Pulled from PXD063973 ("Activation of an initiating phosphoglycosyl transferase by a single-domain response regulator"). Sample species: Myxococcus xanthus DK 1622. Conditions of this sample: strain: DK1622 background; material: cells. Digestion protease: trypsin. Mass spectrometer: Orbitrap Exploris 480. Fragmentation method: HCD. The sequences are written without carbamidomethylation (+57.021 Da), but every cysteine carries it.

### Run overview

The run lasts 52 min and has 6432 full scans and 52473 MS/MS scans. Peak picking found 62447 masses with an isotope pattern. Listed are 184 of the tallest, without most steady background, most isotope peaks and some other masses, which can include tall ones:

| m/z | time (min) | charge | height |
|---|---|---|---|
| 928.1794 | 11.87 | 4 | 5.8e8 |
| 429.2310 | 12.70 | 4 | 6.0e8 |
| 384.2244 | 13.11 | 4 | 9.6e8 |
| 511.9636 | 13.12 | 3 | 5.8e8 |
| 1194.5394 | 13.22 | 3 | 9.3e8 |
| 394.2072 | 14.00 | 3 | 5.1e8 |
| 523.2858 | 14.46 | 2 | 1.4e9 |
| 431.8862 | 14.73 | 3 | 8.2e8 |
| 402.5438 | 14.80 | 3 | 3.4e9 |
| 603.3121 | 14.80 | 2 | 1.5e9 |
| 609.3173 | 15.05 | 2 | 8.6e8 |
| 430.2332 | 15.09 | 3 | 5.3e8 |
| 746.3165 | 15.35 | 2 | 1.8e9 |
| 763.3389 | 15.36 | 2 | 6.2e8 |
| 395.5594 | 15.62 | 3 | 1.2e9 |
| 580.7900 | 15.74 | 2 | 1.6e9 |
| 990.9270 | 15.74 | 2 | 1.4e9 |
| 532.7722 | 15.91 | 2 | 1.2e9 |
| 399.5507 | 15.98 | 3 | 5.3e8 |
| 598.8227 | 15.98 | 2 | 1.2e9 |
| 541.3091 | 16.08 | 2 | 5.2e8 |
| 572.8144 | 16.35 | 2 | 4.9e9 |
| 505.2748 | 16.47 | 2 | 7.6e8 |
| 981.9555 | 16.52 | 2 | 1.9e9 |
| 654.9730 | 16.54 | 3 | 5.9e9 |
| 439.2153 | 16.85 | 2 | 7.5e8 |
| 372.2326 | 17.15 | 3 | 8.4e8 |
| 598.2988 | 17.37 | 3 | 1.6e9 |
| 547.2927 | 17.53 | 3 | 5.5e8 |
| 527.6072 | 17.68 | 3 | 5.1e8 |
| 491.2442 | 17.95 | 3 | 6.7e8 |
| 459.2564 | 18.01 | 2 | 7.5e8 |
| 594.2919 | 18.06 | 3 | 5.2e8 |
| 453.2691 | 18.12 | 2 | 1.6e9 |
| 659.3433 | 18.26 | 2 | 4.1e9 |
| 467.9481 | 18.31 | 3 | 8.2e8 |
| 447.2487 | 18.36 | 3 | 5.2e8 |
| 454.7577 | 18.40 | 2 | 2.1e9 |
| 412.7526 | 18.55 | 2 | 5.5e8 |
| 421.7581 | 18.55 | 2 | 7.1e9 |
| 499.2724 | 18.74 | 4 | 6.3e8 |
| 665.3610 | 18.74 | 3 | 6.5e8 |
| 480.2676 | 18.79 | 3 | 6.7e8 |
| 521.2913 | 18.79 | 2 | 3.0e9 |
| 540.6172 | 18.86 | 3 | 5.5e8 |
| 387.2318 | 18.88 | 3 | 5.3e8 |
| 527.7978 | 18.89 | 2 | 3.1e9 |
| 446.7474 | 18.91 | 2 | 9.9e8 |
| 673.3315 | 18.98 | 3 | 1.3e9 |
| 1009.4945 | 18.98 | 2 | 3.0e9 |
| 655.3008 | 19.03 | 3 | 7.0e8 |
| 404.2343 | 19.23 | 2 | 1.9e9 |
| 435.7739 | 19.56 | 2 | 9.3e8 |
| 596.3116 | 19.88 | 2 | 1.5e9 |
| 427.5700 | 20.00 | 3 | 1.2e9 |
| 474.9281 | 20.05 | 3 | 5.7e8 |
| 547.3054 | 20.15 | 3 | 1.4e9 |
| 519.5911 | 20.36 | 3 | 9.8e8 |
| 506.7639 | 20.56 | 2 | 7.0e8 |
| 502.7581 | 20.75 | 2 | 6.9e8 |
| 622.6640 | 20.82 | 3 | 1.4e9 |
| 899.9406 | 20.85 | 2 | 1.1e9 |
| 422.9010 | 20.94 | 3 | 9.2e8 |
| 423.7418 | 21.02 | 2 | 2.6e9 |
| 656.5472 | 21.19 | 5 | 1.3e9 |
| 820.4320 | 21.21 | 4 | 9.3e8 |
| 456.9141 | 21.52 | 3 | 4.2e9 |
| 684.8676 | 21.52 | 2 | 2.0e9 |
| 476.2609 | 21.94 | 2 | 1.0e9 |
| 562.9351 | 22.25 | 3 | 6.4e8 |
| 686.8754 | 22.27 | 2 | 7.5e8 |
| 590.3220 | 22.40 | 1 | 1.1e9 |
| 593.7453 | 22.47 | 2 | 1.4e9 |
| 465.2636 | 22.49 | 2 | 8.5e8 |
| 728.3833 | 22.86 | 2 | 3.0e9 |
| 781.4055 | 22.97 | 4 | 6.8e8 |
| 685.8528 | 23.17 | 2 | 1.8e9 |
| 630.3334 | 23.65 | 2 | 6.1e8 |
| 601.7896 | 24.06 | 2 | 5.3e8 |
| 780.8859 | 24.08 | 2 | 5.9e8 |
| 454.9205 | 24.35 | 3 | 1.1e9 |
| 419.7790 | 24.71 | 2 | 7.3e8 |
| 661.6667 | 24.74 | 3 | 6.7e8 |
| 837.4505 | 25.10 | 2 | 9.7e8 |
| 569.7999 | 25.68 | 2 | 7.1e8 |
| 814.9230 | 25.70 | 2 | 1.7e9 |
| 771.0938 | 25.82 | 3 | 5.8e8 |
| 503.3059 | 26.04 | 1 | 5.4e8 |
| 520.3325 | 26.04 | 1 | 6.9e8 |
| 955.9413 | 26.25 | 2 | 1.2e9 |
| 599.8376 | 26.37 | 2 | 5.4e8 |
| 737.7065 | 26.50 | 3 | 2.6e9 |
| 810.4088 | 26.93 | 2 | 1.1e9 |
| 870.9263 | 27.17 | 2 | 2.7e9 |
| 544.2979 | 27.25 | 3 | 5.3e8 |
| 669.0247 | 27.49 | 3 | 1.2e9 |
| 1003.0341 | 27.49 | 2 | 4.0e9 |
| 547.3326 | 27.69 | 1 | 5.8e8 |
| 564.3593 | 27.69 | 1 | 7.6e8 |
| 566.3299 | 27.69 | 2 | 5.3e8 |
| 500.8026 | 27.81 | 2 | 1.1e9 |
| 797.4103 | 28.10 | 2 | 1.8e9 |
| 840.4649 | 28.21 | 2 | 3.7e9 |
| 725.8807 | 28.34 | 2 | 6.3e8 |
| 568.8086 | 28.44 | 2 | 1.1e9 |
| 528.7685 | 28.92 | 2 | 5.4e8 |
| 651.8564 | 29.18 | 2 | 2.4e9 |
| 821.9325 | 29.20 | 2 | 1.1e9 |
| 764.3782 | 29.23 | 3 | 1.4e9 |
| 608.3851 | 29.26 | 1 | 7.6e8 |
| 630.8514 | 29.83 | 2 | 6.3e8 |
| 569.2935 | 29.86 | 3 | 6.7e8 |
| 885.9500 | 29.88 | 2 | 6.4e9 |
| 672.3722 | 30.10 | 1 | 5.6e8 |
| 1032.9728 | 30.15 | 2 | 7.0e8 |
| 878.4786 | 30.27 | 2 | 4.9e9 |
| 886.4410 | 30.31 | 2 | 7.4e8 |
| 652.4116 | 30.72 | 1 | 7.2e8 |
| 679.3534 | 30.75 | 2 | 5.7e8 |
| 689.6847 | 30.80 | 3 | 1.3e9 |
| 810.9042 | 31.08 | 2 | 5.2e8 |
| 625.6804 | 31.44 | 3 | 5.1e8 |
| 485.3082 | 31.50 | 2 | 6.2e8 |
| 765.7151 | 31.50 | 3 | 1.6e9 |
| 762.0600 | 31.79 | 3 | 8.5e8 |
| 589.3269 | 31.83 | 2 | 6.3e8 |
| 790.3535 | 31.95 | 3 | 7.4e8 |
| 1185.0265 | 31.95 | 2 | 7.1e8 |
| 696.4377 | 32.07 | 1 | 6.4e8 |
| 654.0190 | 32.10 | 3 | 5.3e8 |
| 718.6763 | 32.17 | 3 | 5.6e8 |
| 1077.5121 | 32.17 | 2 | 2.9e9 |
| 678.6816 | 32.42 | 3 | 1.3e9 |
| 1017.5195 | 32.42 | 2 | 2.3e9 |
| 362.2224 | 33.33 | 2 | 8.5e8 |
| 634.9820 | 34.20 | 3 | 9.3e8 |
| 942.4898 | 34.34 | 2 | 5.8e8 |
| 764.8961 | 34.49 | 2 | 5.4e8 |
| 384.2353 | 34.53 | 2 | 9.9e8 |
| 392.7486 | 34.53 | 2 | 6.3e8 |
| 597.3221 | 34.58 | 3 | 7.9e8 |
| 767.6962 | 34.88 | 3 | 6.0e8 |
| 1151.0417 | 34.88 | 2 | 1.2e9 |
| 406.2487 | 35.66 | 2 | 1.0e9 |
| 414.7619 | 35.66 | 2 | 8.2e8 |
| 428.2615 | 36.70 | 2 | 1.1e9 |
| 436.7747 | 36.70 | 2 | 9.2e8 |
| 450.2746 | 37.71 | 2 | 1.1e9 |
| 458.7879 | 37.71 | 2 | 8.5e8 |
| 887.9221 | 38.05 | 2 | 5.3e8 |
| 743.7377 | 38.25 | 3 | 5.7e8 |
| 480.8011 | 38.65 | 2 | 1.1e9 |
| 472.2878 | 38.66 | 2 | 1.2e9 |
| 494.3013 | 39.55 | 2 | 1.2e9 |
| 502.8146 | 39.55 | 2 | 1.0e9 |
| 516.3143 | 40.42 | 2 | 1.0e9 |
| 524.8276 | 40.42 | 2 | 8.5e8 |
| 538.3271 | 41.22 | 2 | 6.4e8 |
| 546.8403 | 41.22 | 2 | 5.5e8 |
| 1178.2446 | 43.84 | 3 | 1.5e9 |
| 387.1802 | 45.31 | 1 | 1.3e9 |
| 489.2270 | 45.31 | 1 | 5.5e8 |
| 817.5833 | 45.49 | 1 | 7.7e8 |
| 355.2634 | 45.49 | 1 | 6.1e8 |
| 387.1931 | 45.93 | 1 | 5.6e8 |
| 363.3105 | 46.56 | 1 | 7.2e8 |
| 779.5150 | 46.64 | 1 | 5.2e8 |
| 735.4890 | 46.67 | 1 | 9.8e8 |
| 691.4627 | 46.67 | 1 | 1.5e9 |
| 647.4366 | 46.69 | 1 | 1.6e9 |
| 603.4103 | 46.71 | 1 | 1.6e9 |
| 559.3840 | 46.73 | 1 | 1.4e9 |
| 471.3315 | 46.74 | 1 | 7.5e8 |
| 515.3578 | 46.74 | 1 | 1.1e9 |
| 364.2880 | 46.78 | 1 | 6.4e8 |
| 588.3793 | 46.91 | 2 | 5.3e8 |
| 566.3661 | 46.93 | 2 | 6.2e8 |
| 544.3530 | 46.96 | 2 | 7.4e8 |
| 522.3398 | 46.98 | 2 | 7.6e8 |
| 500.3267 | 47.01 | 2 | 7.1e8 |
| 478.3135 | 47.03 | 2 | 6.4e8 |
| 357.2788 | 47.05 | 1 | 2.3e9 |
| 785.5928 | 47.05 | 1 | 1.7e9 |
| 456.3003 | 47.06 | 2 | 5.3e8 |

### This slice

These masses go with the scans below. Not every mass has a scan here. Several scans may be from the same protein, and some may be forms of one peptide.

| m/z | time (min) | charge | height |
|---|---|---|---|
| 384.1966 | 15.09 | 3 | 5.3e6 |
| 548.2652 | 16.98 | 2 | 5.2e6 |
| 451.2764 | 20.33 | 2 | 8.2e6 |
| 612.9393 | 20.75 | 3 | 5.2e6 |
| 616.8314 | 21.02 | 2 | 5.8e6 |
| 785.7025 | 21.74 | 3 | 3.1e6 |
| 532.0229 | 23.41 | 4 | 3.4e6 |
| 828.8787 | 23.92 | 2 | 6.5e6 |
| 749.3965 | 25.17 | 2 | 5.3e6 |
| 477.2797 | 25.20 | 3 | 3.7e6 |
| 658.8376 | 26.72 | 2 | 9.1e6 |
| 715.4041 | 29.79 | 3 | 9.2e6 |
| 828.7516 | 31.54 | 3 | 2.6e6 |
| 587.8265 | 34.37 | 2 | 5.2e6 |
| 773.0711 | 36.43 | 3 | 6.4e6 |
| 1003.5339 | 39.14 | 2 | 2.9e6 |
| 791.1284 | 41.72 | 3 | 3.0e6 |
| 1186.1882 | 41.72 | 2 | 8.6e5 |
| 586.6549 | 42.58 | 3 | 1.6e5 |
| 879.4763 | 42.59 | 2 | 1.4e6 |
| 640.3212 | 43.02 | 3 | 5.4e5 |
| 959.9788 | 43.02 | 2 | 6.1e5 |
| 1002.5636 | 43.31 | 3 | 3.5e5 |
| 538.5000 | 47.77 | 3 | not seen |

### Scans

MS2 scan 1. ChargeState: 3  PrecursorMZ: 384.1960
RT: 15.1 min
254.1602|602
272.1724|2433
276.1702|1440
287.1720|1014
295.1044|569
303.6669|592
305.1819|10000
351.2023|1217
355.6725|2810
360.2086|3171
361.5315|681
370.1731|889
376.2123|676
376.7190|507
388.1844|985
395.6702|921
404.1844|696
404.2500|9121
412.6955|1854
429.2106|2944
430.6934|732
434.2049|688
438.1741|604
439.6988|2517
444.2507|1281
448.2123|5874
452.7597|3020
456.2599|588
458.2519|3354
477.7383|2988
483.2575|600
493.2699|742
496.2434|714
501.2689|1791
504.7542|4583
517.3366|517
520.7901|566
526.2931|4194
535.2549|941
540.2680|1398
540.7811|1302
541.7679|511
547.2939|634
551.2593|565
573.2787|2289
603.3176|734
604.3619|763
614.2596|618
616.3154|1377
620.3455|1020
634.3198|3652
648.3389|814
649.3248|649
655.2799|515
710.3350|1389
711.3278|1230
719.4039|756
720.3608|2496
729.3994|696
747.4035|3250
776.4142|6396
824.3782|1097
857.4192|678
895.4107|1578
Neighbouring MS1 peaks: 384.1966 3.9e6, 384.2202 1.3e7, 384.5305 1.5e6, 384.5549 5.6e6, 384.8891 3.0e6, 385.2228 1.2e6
Suggested sequence: AAIANHDWPR
Probability correct: 99%
Protein: Oxidoreductase, FAD/FMN-binding (MXAN_3389, Q1D6Y7)
Assignments:
* 272.1724 = y2
* 458.2519 = y3
* 573.2787 = y4
* 710.3350 = y5
* 355.6725 = y5^2+
* 824.3782 = y6
* 412.6955 = y6^2+
* 895.4107 = y7
* 448.2123 = y7^2+
* 504.7542 = y8^2+
* 540.2680 = y9^2+
* 254.1602 = y2-H2O
* 404.1844 = y6-NH3^2+
* 439.6988 = y7-NH3^2+
* 496.2434 = y8-NH3^2+
* 438.1741 = int. ANHD
Probable co-eluting peptide: VFKGDSLVASK (3+, m/z 384.22): y3 305.1819, y4 404.2500, y5 517.3366, b6 634.3198, b7 747.4035, y8 776.4142

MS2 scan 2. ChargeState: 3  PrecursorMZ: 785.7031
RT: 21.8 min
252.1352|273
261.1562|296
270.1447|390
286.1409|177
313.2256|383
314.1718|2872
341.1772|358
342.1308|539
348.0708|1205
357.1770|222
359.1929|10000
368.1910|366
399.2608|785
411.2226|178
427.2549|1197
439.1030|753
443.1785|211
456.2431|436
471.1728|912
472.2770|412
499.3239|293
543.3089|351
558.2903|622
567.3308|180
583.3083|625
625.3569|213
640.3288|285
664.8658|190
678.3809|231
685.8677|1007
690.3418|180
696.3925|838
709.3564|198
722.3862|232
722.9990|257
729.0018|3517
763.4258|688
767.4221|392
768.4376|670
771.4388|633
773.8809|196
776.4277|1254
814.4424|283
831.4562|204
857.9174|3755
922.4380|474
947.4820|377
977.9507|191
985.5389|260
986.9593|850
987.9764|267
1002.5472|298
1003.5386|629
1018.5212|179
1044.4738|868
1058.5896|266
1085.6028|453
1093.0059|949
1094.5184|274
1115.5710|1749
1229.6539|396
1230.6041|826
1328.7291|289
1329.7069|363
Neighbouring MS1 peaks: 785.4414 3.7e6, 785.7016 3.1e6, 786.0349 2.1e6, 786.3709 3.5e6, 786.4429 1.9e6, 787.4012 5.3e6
Suggested sequence: GLPDEEPAEESGVEEDDIIRR
Probability correct: 90%
Protein: Lipoprotein releasing system, transmembrane protein, LolC/E family (MXAN_4730, Q1D381)
Assignments:
* 709.3564 = y12^2+
* 857.9174 = y15^2+
* 922.4380 = y16^2+
* 986.9593 = y17^2+
* 1044.4738 = y18^2+
* 1093.0059 = y19^2+
* 729.0018 = y19^3+
* 977.9507 = y17-H2O^2+

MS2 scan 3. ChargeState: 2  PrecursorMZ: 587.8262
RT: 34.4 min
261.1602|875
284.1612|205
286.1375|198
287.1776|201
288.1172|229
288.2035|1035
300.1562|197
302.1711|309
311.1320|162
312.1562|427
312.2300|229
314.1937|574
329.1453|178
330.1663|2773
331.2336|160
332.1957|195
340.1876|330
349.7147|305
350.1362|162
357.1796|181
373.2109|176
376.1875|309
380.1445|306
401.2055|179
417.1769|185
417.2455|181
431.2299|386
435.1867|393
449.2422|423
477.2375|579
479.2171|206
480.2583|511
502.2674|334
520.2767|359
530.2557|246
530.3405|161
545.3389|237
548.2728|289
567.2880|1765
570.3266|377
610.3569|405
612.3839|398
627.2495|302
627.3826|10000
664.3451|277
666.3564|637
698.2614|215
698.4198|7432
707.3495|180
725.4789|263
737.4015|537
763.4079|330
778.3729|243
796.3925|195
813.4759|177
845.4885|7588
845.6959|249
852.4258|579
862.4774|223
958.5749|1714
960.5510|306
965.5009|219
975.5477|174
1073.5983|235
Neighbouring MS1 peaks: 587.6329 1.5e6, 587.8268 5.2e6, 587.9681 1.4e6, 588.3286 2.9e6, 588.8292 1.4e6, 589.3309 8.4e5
Suggested sequence: TDLFAPLELR
Probability correct: 99%
Protein: Oxidoreductase, FAD/FMN-binding (MXAN_3389, Q1D6Y7)
Assignments:
* 288.2035 = y2
* 417.2455 = y3
* 627.3826 = y5
* 314.1937 = y5^2+
* 698.4198 = y6
* 349.7147 = y6^2+
* 845.4885 = y7
* 958.5749 = y8
* 1073.5983 = y9
* 330.1663 = b3
* 477.2375 = b4
* 548.2728 = b5
* 610.3569 = y5-NH3
* 312.1562 = b3-H2O
* 530.2557 = b5-H2O
* 302.1711 = a3
* 449.2422 = a4
* 520.2767 = a5
* 261.1602 = int. LF
* 332.1957 = int. LFA
* 340.1876 = int. PLE
* 376.1875 = int. DLF
Probable co-eluting peptide: FVTYDVALDAVSAAYR (3+, m/z 587.63): y4 480.2583, y5 567.2880, y6 666.3564, b7 796.3925, y8 852.4258, y9 965.5009

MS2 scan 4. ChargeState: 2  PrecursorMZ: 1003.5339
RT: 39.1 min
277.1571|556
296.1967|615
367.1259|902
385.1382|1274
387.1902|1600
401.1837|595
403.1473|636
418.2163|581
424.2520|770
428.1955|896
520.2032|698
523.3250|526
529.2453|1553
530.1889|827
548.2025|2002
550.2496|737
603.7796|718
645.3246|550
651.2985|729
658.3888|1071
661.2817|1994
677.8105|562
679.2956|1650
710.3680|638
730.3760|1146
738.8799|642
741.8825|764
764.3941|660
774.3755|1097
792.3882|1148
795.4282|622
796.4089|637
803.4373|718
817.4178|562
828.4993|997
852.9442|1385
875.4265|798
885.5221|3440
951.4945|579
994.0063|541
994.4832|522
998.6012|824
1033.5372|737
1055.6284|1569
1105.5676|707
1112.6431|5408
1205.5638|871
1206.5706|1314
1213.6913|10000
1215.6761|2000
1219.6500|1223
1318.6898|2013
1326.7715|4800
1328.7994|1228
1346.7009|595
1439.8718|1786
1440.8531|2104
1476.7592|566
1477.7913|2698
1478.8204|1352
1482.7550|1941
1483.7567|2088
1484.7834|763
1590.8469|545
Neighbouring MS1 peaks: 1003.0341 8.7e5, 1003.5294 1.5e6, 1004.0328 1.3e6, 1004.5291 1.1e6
Suggested sequence: EDGTYLITGGLGGLGLELAR isolated at M+1
Probability correct: 99%
Protein: Polyketide synthase type I (MXAN_4530, Q1D3S5)
Assignments:
* 658.3888 = y6
* 828.4993 = y8
* 885.5221 = y9
* 998.6012 = y10
* 1055.6284 = y11
* 1112.6431 = y12
* 1213.6913 = y13
* 1326.7715 = y14
* 1439.8718 = y15
* 403.1473 = b4
* 679.2956 = b6
* 792.3882 = b7
* 385.1382 = b4-H2O
* 548.2025 = b5-H2O
* 661.2817 = b6-H2O
* 774.3755 = b7-H2O
* 875.4265 = b8-H2O
* 651.2985 = a6
* 277.1571 = int. YL

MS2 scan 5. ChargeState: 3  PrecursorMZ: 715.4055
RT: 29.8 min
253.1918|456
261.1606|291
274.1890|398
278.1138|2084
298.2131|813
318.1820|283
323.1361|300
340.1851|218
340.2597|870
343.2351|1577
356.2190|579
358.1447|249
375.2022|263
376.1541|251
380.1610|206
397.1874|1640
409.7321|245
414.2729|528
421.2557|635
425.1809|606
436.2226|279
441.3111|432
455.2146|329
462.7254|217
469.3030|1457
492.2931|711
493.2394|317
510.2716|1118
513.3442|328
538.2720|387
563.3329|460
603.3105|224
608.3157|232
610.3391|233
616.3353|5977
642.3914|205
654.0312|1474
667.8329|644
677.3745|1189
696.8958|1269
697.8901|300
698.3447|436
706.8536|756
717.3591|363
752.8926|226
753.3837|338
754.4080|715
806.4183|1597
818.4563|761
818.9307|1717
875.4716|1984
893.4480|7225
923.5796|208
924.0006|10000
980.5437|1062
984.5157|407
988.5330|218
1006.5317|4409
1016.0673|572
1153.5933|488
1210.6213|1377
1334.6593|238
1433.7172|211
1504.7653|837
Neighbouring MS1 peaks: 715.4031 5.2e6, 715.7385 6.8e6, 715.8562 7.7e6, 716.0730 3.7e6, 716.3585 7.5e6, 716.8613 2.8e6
Suggested sequence: LALPLEDSRPEPALEVAPVK
Probability correct: 99%
Protein: Polyketide synthase type I (MXAN_4530, Q1D3S5)
Assignments:
* 343.2351 = y3
* 414.2729 = y4
* 513.3442 = y5
* 642.3914 = y6
* 696.8958 = y13^2+
* 754.4080 = y14^2+
* 818.9307 = y15^2+
* 875.4716 = y16^2+
* 924.0006 = y17^2+
* 616.3353 = y17^3+
* 980.5437 = y18^2+
* 654.0312 = y18^3+
* 1016.0673 = y19^2+
* 298.2131 = b3
* 340.1851 = int. PLE
* 455.2146 = int. PLED
* 698.3447 = int. PLEDSR

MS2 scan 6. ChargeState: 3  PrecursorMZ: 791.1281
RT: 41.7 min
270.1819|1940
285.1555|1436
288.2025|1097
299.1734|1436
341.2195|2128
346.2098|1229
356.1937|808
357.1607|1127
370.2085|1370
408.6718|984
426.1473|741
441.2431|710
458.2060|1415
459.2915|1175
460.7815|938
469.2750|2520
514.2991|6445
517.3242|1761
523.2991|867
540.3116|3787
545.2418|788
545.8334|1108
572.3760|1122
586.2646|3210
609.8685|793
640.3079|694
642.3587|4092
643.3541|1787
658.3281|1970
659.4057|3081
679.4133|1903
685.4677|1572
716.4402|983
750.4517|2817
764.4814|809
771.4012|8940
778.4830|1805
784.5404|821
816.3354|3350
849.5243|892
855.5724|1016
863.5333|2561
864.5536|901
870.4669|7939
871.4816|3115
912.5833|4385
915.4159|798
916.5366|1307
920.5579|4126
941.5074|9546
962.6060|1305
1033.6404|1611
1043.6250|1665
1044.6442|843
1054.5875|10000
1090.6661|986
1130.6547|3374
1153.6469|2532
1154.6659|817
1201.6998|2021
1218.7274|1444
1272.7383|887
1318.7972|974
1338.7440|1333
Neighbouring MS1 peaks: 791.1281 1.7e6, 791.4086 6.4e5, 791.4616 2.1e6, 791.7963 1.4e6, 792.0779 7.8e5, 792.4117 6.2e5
Suggested sequence: VAVAQAPLLGLGQVLAVEQPELR
Probability correct: 99%
Protein: Polyketide synthase type I (MXAN_4530, Q1D3S5)
Assignments:
* 288.2025 = y2
* 514.2991 = y4
* 642.3587 = y5
* 771.4012 = y6
* 870.4669 = y7
* 941.5074 = y8
* 1054.5875 = y9
* 1153.6469 = y10
* 1338.7440 = y12
* 916.5366 = y17^2+
* 270.1819 = b3
* 341.2195 = b4
* 469.2750 = b5
* 540.3116 = b6
* 750.4517 = b8
* 863.5333 = b9
* 920.5579 = b10
* 1033.6404 = b11
* 1090.6661 = b12
* 1218.7274 = b13
* 1201.6998 = b13-NH3
* 285.1555 = int. GQV
* 299.1734 = int. VAQ
* 356.1937 = int. GLGQ
* 370.2085 = int. AVAQ
Probable co-eluting peptide: CPVSTICVGQAASMGAVLLLAGAK (3+, m/z 792.08): y4 346.2098, b3 357.1607, y5 459.2915, b5 545.2418, y6 572.3760, b6 658.3281, y9 855.5724, y10 912.5833, y11 1043.6250, y12 1130.6547, y14 1272.7383

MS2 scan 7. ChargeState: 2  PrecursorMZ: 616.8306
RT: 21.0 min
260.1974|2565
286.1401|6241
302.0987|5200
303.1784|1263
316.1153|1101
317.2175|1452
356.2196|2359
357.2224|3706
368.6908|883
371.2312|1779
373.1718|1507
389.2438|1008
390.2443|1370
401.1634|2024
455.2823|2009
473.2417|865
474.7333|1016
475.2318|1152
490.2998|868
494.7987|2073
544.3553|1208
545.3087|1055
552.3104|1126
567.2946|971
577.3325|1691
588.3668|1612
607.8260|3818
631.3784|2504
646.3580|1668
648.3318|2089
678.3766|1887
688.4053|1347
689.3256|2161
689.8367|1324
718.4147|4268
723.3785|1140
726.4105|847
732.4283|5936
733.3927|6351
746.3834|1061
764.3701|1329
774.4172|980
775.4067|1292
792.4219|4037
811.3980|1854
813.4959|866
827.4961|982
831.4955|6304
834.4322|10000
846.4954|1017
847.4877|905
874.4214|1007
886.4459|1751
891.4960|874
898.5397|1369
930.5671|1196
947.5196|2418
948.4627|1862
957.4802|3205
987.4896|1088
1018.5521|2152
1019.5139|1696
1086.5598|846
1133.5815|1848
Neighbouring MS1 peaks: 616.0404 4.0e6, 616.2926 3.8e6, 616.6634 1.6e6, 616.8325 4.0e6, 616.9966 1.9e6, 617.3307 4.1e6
Suggested sequence: VDALTSTLEQR
Probability correct: 99%
Protein: Thioesterase (MXAN_5464, Q1D166)
Assignments:
* 303.1784 = y2
* 545.3087 = y4
* 646.3580 = y5
* 733.3927 = y6
* 834.4322 = y7
* 947.5196 = y8
* 1018.5521 = y9
* 1133.5815 = y10
* 567.2946 = y10^2+
* 286.1401 = b3
* 607.8260 = prec-H2O^2+
Probable co-eluting peptide: GDEVVTSGGILGK (2+, m/z 616.33): b3 302.0987, y3 317.2175, y7 631.3784, y8 732.4283, y9 831.4955, y10 930.5671

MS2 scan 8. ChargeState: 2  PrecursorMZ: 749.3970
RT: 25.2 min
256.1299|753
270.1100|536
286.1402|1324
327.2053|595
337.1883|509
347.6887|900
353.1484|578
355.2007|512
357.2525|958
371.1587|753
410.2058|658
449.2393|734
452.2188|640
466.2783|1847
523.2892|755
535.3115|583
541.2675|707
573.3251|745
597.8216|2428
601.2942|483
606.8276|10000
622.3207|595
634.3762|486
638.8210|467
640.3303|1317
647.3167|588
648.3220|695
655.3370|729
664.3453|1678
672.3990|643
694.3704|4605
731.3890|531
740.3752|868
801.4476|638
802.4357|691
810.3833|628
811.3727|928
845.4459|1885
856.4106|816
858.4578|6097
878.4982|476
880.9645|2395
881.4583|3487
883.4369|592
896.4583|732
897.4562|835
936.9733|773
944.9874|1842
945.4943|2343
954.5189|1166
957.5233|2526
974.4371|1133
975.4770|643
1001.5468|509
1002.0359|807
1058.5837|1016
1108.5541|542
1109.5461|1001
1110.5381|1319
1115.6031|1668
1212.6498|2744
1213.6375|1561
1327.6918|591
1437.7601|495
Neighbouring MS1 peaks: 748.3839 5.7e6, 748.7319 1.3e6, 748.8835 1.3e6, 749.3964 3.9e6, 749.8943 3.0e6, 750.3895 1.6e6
Suggested sequence: GIDPGTVGEVTDLPK
Probability correct: 99%
Protein: Lipoprotein releasing system, transmembrane protein, LolC/E family (MXAN_4730, Q1D381)
Assignments:
* 357.2525 = y3
* 573.3251 = y5
* 672.3990 = y6
* 801.4476 = y7
* 858.4578 = y8
* 957.5233 = y9
* 1058.5837 = y10
* 1115.6031 = y11
* 1212.6498 = y12
* 606.8276 = y12^2+
* 1327.6918 = y13
* 664.3453 = y13^2+
* 286.1402 = b3
* 541.2675 = b6
* 640.3303 = b7
* 597.8216 = y12-H2O^2+
* 655.3370 = y13-H2O^2+
* 622.3207 = b7-H2O
* 740.3752 = prec-H2O^2+
* 256.1299 = int. PGT
* 270.1100 = int. DPG
* 355.2007 = int. PGTV
* 371.1587 = int. DPGT

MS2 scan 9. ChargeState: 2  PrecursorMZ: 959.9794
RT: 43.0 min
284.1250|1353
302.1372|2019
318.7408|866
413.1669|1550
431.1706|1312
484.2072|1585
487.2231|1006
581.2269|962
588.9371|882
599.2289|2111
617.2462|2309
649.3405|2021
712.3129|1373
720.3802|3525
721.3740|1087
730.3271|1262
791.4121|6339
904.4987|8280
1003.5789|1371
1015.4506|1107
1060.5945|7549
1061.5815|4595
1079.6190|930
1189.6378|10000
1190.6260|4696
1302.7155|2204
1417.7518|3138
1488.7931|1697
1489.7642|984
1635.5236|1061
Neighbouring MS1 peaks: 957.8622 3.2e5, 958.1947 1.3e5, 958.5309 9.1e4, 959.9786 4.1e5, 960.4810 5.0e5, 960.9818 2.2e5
Suggested sequence: EATEADIEGVIAAFANAAR
Probability correct: 99%
Protein: Oxidoreductase, FAD/FMN-binding (MXAN_3389, Q1D6Y7)
Assignments:
* 649.3405 = y6
* 720.3802 = y7
* 791.4121 = y8
* 904.4987 = y9
* 1003.5789 = y10
* 1060.5945 = y11
* 1189.6378 = y12
* 1302.7155 = y13
* 1417.7518 = y14
* 1488.7931 = y15
* 302.1372 = b3
* 431.1706 = b4
* 617.2462 = b6
* 730.3271 = b7
* 1015.4506 = b10
* 284.1250 = b3-H2O
* 413.1669 = b4-H2O
* 484.2072 = b5-H2O
* 599.2289 = b6-H2O
* 712.3129 = b7-H2O

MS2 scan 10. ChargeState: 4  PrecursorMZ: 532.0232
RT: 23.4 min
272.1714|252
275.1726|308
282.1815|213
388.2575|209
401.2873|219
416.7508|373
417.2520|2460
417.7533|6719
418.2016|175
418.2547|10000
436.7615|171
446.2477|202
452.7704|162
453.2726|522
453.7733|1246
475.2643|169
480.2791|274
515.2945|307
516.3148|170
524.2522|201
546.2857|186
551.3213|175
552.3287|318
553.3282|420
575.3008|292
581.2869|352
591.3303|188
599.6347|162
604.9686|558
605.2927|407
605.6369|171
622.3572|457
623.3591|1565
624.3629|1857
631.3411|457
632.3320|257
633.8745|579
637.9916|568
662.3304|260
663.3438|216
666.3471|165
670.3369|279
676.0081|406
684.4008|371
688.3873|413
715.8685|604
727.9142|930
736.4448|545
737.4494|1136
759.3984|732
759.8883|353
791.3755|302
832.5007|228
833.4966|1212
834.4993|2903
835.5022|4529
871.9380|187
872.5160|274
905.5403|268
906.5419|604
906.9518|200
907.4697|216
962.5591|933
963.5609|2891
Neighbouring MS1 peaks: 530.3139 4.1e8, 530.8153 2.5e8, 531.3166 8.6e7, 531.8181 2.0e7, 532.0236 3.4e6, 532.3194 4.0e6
Suggested sequence: VNVASHSPQMDSLKDDLLR
Probability correct: 85%
Other possibilities: VNVASHSPQM(ox)DALKDDLLR, probability 5%
The evidence is split between these peptides.
Protein: Polyketide synthase type I (MXAN_4530, Q1D3S5)
Assignments (top candidate):
* 401.2873 = y3
* 516.3148 = y4
* 631.3411 = y5
* 872.5160 = y7
* 436.7615 = y7^2+
* 480.2791 = y8^2+
* 715.8685 = y12^2+
* 581.2869 = y15^3+
* 906.9518 = y16^2+
* 604.9686 = y16^3+
* 637.9916 = y17^3+
* 676.0081 = y18^3+

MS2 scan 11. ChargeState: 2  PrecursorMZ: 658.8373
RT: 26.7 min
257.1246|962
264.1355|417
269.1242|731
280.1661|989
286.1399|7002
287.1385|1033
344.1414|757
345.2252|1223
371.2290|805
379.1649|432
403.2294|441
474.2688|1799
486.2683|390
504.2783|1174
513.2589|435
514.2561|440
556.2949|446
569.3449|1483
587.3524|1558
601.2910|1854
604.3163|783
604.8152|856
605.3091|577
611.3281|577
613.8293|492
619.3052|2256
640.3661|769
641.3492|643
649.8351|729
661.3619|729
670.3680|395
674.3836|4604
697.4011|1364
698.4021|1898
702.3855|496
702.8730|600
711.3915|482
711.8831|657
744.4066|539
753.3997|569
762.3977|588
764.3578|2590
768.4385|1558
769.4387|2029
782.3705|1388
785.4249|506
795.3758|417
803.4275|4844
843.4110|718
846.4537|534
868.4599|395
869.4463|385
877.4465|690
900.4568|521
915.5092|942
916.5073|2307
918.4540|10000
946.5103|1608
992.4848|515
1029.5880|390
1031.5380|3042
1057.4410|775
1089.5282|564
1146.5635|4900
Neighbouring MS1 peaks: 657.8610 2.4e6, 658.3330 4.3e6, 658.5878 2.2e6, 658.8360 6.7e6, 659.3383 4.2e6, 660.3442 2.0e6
Suggested sequence: GLDLDESLEVAR
Probability correct: 99%
Protein: Oxidoreductase, FAD/FMN-binding (MXAN_3389, Q1D6Y7)
Assignments:
* 345.2252 = y3
* 474.2688 = y4
* 587.3524 = y5
* 674.3836 = y6
* 803.4275 = y7
* 918.4540 = y8
* 1031.5380 = y9
* 1146.5635 = y10
* 286.1399 = b3
* 514.2561 = b5
* 843.4110 = b8
* 569.3449 = y5-H2O
* 649.8351 = prec-H2O^2+

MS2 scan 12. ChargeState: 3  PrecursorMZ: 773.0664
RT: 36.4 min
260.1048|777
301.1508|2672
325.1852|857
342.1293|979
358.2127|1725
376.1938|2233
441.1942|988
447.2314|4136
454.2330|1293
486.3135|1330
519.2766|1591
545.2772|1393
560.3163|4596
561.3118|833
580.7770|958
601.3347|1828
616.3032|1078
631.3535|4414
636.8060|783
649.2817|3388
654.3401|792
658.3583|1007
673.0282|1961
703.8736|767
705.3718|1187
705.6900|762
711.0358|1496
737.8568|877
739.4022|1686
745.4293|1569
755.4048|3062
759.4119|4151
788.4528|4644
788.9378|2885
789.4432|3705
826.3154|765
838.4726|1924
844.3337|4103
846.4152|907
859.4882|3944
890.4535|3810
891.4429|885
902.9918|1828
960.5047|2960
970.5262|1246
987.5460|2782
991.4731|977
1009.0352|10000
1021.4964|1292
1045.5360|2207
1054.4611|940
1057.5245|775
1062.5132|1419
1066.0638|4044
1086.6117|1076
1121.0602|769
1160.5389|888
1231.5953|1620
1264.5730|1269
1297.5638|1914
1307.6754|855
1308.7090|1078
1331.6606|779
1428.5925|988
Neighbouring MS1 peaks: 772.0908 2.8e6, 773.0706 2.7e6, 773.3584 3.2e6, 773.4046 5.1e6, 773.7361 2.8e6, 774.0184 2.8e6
Suggested sequence: unidentified
Some peaks fit a peptide that may have been co-isolated: IGGDEDEQPLNEMMQAIASNR (3+, m/z 773.35): y3 376.1938, y4 447.2314, y5 560.3163, y6 631.3535, y7 759.4119, b8 844.3337, y8 890.4535, y9 1021.4964, y11 1264.5730, b13 1428.5925

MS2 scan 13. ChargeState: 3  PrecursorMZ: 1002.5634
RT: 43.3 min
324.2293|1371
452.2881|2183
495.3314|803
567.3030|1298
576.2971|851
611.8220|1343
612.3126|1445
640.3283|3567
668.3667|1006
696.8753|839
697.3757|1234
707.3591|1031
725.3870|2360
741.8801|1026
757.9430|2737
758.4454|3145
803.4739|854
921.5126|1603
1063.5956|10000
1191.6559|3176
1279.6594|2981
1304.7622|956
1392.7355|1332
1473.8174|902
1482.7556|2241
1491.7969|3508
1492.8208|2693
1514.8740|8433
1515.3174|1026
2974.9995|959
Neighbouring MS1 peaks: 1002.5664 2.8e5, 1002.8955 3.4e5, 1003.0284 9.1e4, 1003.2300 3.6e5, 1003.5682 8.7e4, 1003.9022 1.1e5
Suggested sequence: SPPQTTLPVTEAGLVPLLQPYGPYVLVR
Probability correct: 85%
Protein: Tyrosine-protein kinase MasK (masK, Q1DB00)
Assignments:
* 803.4739 = y7
* 1063.5956 = y9
* 1191.6559 = y10
* 1514.8740 = y13
* 757.9430 = y13^2+
* 725.3870 = b7
* 921.5126 = b9
* 1279.6594 = b13
* 1392.7355 = b14
* 1491.7969 = b15
* 1473.8174 = b15-H2O
* 324.2293 = int. PLL
* 452.2881 = int. PLLQ
* 758.4454 = y13^2+ isotope

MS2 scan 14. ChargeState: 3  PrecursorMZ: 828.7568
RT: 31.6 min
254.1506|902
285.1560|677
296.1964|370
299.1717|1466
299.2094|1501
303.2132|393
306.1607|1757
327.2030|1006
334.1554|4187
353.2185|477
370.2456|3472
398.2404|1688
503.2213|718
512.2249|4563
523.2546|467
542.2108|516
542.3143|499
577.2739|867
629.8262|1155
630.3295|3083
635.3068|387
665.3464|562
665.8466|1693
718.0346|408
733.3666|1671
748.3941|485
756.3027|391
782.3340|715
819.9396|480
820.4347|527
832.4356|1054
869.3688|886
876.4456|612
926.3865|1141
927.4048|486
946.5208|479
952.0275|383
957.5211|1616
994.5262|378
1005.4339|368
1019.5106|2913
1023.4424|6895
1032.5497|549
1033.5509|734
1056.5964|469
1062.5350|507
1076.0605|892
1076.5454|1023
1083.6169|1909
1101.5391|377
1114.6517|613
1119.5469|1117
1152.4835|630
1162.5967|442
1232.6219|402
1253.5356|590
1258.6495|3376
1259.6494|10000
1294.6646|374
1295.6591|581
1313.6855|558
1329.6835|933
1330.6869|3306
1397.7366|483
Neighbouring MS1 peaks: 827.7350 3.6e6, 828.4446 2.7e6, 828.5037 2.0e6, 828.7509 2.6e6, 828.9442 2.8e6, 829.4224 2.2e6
Suggested sequence: FWLPDEAEVDAQPEGVVLADRK
Probability correct: 60%
Protein: Polyketide synthase type I (MXAN_4530, Q1D3S5), if the peptide is right
Assignments:
* 303.2132 = y2
* 1083.6169 = y10
* 542.3143 = y10^2+
* 1397.7366 = y13
* 1019.5106 = y19^2+
* 1076.0605 = y20^2+
* 334.1554 = b2
* 306.1607 = a2
Probable co-eluting peptide: LATGEYLGAWGLTEPGSGSDASSMK (3+, m/z 829.06): y5 523.2546, b6 635.3068, y8 782.3340, y9 869.3688, b9 876.4456, y10 926.3865, y11 1023.4424, b11 1119.5469, y12 1152.4835, y13 1253.5356

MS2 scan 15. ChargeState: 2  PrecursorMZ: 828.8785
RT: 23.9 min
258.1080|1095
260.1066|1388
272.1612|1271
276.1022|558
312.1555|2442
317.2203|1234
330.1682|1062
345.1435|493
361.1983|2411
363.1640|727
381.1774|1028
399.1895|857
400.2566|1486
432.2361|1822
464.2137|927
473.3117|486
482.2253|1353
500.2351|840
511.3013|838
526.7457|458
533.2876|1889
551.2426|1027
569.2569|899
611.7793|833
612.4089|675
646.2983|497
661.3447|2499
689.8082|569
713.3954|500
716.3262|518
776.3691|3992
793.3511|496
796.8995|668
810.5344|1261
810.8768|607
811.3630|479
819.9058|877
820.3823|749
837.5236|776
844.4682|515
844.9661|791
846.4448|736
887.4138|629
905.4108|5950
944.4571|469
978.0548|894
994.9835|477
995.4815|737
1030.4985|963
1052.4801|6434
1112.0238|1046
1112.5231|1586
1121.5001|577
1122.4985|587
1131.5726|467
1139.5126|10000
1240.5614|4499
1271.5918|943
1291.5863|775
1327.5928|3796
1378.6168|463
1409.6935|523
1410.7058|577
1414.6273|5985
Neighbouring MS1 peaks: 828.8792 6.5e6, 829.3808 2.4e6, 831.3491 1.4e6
Suggested sequence: ELSSTSFEDQTAWR
Probability correct: 99%
Protein: Polyketide synthase type I (MXAN_4530, Q1D3S5)
Assignments:
* 361.1983 = y2
* 432.2361 = y3
* 533.2876 = y4
* 661.3447 = y5
* 776.3691 = y6
* 905.4108 = y7
* 1052.4801 = y8
* 526.7457 = y8^2+
* 1139.5126 = y9
* 1240.5614 = y10
* 1327.5928 = y11
* 1414.6273 = y12
* 330.1682 = b3
* 1121.5001 = y9-H2O
* 611.7793 = y10-H2O^2+
* 312.1555 = b3-H2O
* 399.1895 = b4-H2O
* 500.2351 = b5-H2O
* 345.1435 = int. DQT
* 1122.4985 = y9-H2O isotope

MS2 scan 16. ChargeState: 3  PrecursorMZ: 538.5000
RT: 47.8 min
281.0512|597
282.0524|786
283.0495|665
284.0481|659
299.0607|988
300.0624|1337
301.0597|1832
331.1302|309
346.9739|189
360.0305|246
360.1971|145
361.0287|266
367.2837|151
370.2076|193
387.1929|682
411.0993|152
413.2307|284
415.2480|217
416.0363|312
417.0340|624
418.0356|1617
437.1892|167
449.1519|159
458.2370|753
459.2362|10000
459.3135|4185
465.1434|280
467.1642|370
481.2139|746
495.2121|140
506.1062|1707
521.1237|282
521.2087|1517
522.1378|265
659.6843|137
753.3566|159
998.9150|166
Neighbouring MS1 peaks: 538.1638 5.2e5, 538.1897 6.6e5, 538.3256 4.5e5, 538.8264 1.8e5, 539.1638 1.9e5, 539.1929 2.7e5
Suggested sequence: no confident match

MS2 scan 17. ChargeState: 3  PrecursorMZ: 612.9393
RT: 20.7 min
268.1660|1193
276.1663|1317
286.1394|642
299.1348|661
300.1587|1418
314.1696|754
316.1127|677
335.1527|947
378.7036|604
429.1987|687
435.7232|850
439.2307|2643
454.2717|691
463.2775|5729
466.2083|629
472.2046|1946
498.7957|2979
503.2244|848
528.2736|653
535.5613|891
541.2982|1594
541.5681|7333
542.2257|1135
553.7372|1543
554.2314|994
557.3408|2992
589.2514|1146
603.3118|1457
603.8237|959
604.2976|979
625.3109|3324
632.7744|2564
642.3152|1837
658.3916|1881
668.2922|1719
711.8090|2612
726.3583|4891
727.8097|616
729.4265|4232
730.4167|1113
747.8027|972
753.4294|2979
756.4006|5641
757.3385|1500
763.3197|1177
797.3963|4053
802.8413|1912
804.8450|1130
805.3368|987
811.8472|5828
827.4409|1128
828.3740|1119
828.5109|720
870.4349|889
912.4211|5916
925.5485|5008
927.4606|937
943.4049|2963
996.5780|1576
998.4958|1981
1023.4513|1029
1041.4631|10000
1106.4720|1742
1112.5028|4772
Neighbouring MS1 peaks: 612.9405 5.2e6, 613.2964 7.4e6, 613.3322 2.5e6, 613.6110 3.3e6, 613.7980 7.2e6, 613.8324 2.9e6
Suggested sequence: EVWSASAYDADGLHCR
Probability correct: 99%
Protein: Oxidoreductase, FAD/FMN-binding (MXAN_3389, Q1D6Y7)
Assignments:
* 335.1527 = y2
* 472.2046 = y3
* 642.3152 = y5
* 757.3385 = y6
* 828.3740 = y7
* 943.4049 = y8
* 1106.4720 = y9
* 553.7372 = y9^2+
* 589.2514 = y10^2+
* 632.7744 = y11^2+
* 668.2922 = y12^2+
* 711.8090 = y13^2+
* 804.8450 = y14^2+
Probable co-eluting peptide: LAEDATWYTR (2+, m/z 613.30): y2 276.1663, b3 314.1696, b4 429.1987, y3 439.2307, y4 625.3109, y5 726.3583, y6 797.3963, y7 912.4211, y8 1041.4631, y9 1112.5028

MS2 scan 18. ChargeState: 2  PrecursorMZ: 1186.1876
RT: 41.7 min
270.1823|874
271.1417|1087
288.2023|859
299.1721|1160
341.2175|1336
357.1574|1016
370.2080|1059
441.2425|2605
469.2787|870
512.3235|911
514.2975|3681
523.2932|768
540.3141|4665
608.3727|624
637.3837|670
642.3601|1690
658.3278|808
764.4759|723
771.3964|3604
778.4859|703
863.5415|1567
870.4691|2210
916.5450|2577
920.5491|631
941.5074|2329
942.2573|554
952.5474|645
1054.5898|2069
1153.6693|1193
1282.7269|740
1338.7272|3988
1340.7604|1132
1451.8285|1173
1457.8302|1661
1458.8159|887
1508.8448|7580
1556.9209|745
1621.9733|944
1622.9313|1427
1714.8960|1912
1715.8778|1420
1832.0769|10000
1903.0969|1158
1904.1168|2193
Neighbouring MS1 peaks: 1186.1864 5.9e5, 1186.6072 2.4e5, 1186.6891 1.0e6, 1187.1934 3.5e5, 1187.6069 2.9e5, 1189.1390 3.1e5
The same neutral mass as scan 6, in a different charge state and at about the same time. Recurring here: scan 6's y5, y6, y7, y8, y9, y10, y12 and y17^2+.
Suggested sequence: VAVAQAPLLGLGQVLAVEQPELR
Probability correct: 99%
Protein: Polyketide synthase type I (MXAN_4530, Q1D3S5)
Assignments:
* 288.2023 = y2
* 514.2975 = y4
* 642.3601 = y5
* 771.3964 = y6
* 870.4691 = y7
* 941.5074 = y8
* 1054.5898 = y9
* 1153.6693 = y10
* 1338.7272 = y12
* 1451.8285 = y13
* 1508.8448 = y14
* 1832.0769 = y17
* 916.5450 = y17^2+
* 1903.0969 = y18
* 270.1823 = b3
* 341.2175 = b4
* 469.2787 = b5
* 540.3141 = b6
* 863.5415 = b9
* 920.5491 = b10
* 523.2932 = b6-NH3
* 512.3235 = a6
* 271.1417 = int. AQA
* 299.1721 = int. VAQ
* 370.2080 = int. AVAQ

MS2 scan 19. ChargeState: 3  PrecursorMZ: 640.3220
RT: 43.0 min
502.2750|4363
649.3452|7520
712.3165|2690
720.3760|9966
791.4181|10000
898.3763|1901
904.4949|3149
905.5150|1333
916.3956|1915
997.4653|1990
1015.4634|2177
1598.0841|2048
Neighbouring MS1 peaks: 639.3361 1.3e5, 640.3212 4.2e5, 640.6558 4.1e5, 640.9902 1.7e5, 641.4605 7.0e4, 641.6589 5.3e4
Same neutral mass as scan 9, at another charge and at about the same time. The peaks in common include that scan's b10, y6, y7, y8 and y9.
Suggested sequence: EATEADIEGVIAAFANAAR
Probability correct: 90%
Protein: Oxidoreductase, FAD/FMN-binding (MXAN_3389, Q1D6Y7)
Assignments:
* 502.2750 = y5
* 649.3452 = y6
* 720.3760 = y7
* 791.4181 = y8
* 904.4949 = y9
* 916.3956 = b9
* 1015.4634 = b10
* 712.3165 = b7-H2O
* 898.3763 = b9-H2O

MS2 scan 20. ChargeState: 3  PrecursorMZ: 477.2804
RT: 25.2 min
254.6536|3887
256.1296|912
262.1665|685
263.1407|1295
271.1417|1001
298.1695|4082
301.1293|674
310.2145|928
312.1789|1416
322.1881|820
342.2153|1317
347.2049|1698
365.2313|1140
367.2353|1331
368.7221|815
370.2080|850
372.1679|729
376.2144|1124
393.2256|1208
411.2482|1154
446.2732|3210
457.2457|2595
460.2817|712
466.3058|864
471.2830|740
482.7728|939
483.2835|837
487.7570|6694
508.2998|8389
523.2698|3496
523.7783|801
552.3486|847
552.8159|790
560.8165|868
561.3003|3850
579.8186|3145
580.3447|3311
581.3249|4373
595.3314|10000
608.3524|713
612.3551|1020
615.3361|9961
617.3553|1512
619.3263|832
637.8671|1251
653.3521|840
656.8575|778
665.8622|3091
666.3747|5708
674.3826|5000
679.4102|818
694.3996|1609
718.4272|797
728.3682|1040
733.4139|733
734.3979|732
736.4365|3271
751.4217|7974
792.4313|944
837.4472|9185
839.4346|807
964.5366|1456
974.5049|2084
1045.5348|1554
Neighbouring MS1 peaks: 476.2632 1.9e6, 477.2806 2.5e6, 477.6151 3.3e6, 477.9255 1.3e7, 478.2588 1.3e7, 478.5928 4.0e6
Suggested sequence: no confident match
Some peaks fit a peptide that may have been co-isolated: TTALAHYLDVATR (3+, m/z 477.93): y3 347.2049, y4 446.2732, y5 561.3003, y6 674.3826, y7 837.4472, y8 974.5049

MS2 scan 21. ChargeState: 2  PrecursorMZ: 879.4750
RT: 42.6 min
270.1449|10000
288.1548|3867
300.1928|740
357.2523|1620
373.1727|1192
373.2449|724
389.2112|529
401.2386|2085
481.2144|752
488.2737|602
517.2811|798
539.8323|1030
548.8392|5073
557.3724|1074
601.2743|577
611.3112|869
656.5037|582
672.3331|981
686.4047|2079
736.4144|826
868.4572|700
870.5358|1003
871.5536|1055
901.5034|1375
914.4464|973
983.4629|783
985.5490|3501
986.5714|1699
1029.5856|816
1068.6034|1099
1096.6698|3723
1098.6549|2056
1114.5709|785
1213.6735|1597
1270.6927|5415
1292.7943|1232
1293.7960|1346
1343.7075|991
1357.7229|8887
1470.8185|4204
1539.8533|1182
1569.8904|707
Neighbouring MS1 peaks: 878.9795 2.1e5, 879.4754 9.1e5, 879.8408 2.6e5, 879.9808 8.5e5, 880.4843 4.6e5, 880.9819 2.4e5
Suggested sequence: STVLSGDIDALESLLPK
Probability correct: 90%
Protein: Polyketide synthase type I (MXAN_4530, Q1D3S5)
Assignments:
* 357.2523 = y3
* 557.3724 = y5
* 686.4047 = y6
* 870.5358 = y8
* 985.5490 = y9
* 1098.6549 = y10
* 1213.6735 = y11
* 1270.6927 = y12
* 1357.7229 = y13
* 1470.8185 = y14
* 1569.8904 = y15
* 288.1548 = b3
* 401.2386 = b4
* 488.2737 = b5
* 270.1449 = b3-H2O
* 373.2449 = a4
* 300.1928 = int. VLS
* 373.1727 = int. LSGD

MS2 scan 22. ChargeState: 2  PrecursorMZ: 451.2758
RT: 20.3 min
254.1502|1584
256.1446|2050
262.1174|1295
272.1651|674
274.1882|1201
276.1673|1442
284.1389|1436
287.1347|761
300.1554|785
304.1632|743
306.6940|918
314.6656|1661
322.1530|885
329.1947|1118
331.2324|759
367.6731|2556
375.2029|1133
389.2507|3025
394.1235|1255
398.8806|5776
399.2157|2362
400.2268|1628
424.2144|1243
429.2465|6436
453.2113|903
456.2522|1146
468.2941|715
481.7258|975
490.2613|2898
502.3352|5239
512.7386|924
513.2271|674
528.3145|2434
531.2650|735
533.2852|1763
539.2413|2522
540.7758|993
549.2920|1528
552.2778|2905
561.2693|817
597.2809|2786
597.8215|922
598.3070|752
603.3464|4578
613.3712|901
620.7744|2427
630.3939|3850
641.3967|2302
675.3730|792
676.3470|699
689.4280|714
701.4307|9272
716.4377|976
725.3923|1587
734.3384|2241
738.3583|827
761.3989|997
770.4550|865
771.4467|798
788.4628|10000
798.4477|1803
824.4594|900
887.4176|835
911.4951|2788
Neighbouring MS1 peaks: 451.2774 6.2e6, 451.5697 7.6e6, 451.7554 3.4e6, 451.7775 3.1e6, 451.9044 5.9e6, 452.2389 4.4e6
Suggested sequence: LSAQLLTR
Probability correct: 99%
Protein: Polyketide synthase type I (MXAN_4530, Q1D3S5)
Assignments:
* 276.1673 = y2
* 389.2507 = y3
* 502.3352 = y4
* 630.3939 = y5
* 701.4307 = y6
* 788.4628 = y7
* 613.3712 = y5-NH3
* 306.6940 = y5-H2O^2+
* 770.4550 = y7-H2O
* 254.1502 = b3-H2O
* 287.1347 = int. SAQ
Probable co-eluting peptide: ASPWSVEQHLAK (3+, m/z 451.57): y3 331.2324, y4 468.2941, y6 725.3923, y7 824.4594, y8 911.4951

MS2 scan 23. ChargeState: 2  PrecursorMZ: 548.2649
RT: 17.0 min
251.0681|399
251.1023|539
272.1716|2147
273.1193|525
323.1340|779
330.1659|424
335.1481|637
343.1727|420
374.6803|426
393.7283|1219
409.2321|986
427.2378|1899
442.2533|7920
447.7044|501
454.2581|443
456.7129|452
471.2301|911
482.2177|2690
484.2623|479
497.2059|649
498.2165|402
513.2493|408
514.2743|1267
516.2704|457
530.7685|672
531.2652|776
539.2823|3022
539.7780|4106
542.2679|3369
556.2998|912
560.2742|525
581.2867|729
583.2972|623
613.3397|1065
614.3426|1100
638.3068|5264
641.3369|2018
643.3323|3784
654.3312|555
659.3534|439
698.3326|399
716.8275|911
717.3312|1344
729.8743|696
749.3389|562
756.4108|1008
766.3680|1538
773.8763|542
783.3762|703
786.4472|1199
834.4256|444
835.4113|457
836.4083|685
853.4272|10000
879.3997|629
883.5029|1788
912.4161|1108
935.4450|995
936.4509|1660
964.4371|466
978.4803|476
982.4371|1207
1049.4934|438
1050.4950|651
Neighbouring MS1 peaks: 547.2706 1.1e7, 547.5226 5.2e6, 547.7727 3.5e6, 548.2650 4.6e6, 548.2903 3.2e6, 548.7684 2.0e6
Suggested sequence: LESQGVFCR
Probability correct: 99%
Protein: Polyketide synthase type I (MXAN_4530, Q1D3S5)
Assignments:
* 335.1481 = y2
* 482.2177 = y3
* 581.2867 = y4
* 638.3068 = y5
* 766.3680 = y6
* 982.4371 = y8
* 330.1659 = b3
* 749.3389 = y6-NH3
* 964.4371 = y8-H2O
* 498.2165 = b5-NH3
Probable co-eluting peptide: QNPLSFHPR (2+, m/z 548.29): y2 272.1716, y3 409.2321, y4 556.2998, y5 643.3323, y6 756.4108

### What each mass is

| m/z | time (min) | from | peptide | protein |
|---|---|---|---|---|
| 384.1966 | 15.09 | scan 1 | AAIANHDWPR | Oxidoreductase, FAD/FMN-binding (Q1D6Y7) |
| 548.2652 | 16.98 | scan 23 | LESQGVFCR | Polyketide synthase type I (Q1D3S5) |
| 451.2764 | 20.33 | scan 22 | LSAQLLTR | Polyketide synthase type I (Q1D3S5) |
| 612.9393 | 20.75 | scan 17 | EVWSASAYDADGLHCR | Oxidoreductase, FAD/FMN-binding (Q1D6Y7) |
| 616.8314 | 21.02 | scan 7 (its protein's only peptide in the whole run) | VDALTSTLEQR | Thioesterase (Q1D166) (rests on one peptide) |
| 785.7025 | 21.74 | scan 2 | GLPDEEPAEESGVEEDDIIRR | Lipoprotein releasing system, transmembrane protein, LolC/E family (Q1D381) |
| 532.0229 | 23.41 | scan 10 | VNVASHSPQMDSLKDDLLR | Polyketide synthase type I (Q1D3S5) |
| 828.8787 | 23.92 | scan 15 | ELSSTSFEDQTAWR | Polyketide synthase type I (Q1D3S5) |
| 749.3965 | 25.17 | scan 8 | GIDPGTVGEVTDLPK | Lipoprotein releasing system, transmembrane protein, LolC/E family (Q1D381) |
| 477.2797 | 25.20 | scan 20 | not assigned | - |
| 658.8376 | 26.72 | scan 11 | GLDLDESLEVAR | Oxidoreductase, FAD/FMN-binding (Q1D6Y7) |
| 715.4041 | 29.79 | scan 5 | LALPLEDSRPEPALEVAPVK | Polyketide synthase type I (Q1D3S5) |
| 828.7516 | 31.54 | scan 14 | FWLPDEAEVDAQPEGVVLADRK (uncertain) | Polyketide synthase type I (Q1D3S5), if the peptide is right |
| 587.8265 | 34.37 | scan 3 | TDLFAPLELR | Oxidoreductase, FAD/FMN-binding (Q1D6Y7) |
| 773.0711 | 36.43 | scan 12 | not assigned | - |
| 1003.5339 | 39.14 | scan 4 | EDGTYLITGGLGGLGLELAR isolated at M+1 | Polyketide synthase type I (Q1D3S5) |
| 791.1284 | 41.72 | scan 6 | VAVAQAPLLGLGQVLAVEQPELR | Polyketide synthase type I (Q1D3S5) |
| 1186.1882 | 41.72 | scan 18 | VAVAQAPLLGLGQVLAVEQPELR | Polyketide synthase type I (Q1D3S5) |
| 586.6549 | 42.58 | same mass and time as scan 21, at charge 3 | STVLSGDIDALESLLPK | Polyketide synthase type I (Q1D3S5) |
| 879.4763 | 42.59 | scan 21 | STVLSGDIDALESLLPK | Polyketide synthase type I (Q1D3S5) |
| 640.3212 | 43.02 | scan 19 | EATEADIEGVIAAFANAAR | Oxidoreductase, FAD/FMN-binding (Q1D6Y7) |
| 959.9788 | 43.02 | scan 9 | EATEADIEGVIAAFANAAR | Oxidoreductase, FAD/FMN-binding (Q1D6Y7) |
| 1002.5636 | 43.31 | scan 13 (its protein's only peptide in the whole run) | SPPQTTLPVTEAGLVPLLQPYGPYVLVR | masK (rests on one peptide) |
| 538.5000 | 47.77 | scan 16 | not assigned | - |

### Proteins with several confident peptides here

- Scans 1, 3, 9, 11, 17 and 19: 5 peptides of Oxidoreductase, FAD/FMN-binding (MXAN_3389, Q1D6Y7). These scans cover residues 2-11, 117-151, 227-238 and 309-318 of its 361 residues.
- Scans 2 and 8: 2 peptides of Lipoprotein releasing system, transmembrane protein, LolC/E family (MXAN_4730, Q1D381). These scans cover residues 462-476 and 497-517 of its 789 residues.
- Scans 4, 5, 6, 10, 15, 18, 21, 22 and 23: 8 peptides of Polyketide synthase type I (MXAN_4530, Q1D3S5). These scans cover residues 1271-1296, 1300-1318, 1811-1818, 1932-1954, 1974-1987, 2014-2033 and 2367-2386 of its 2417 residues. Scan 14 may belong here too.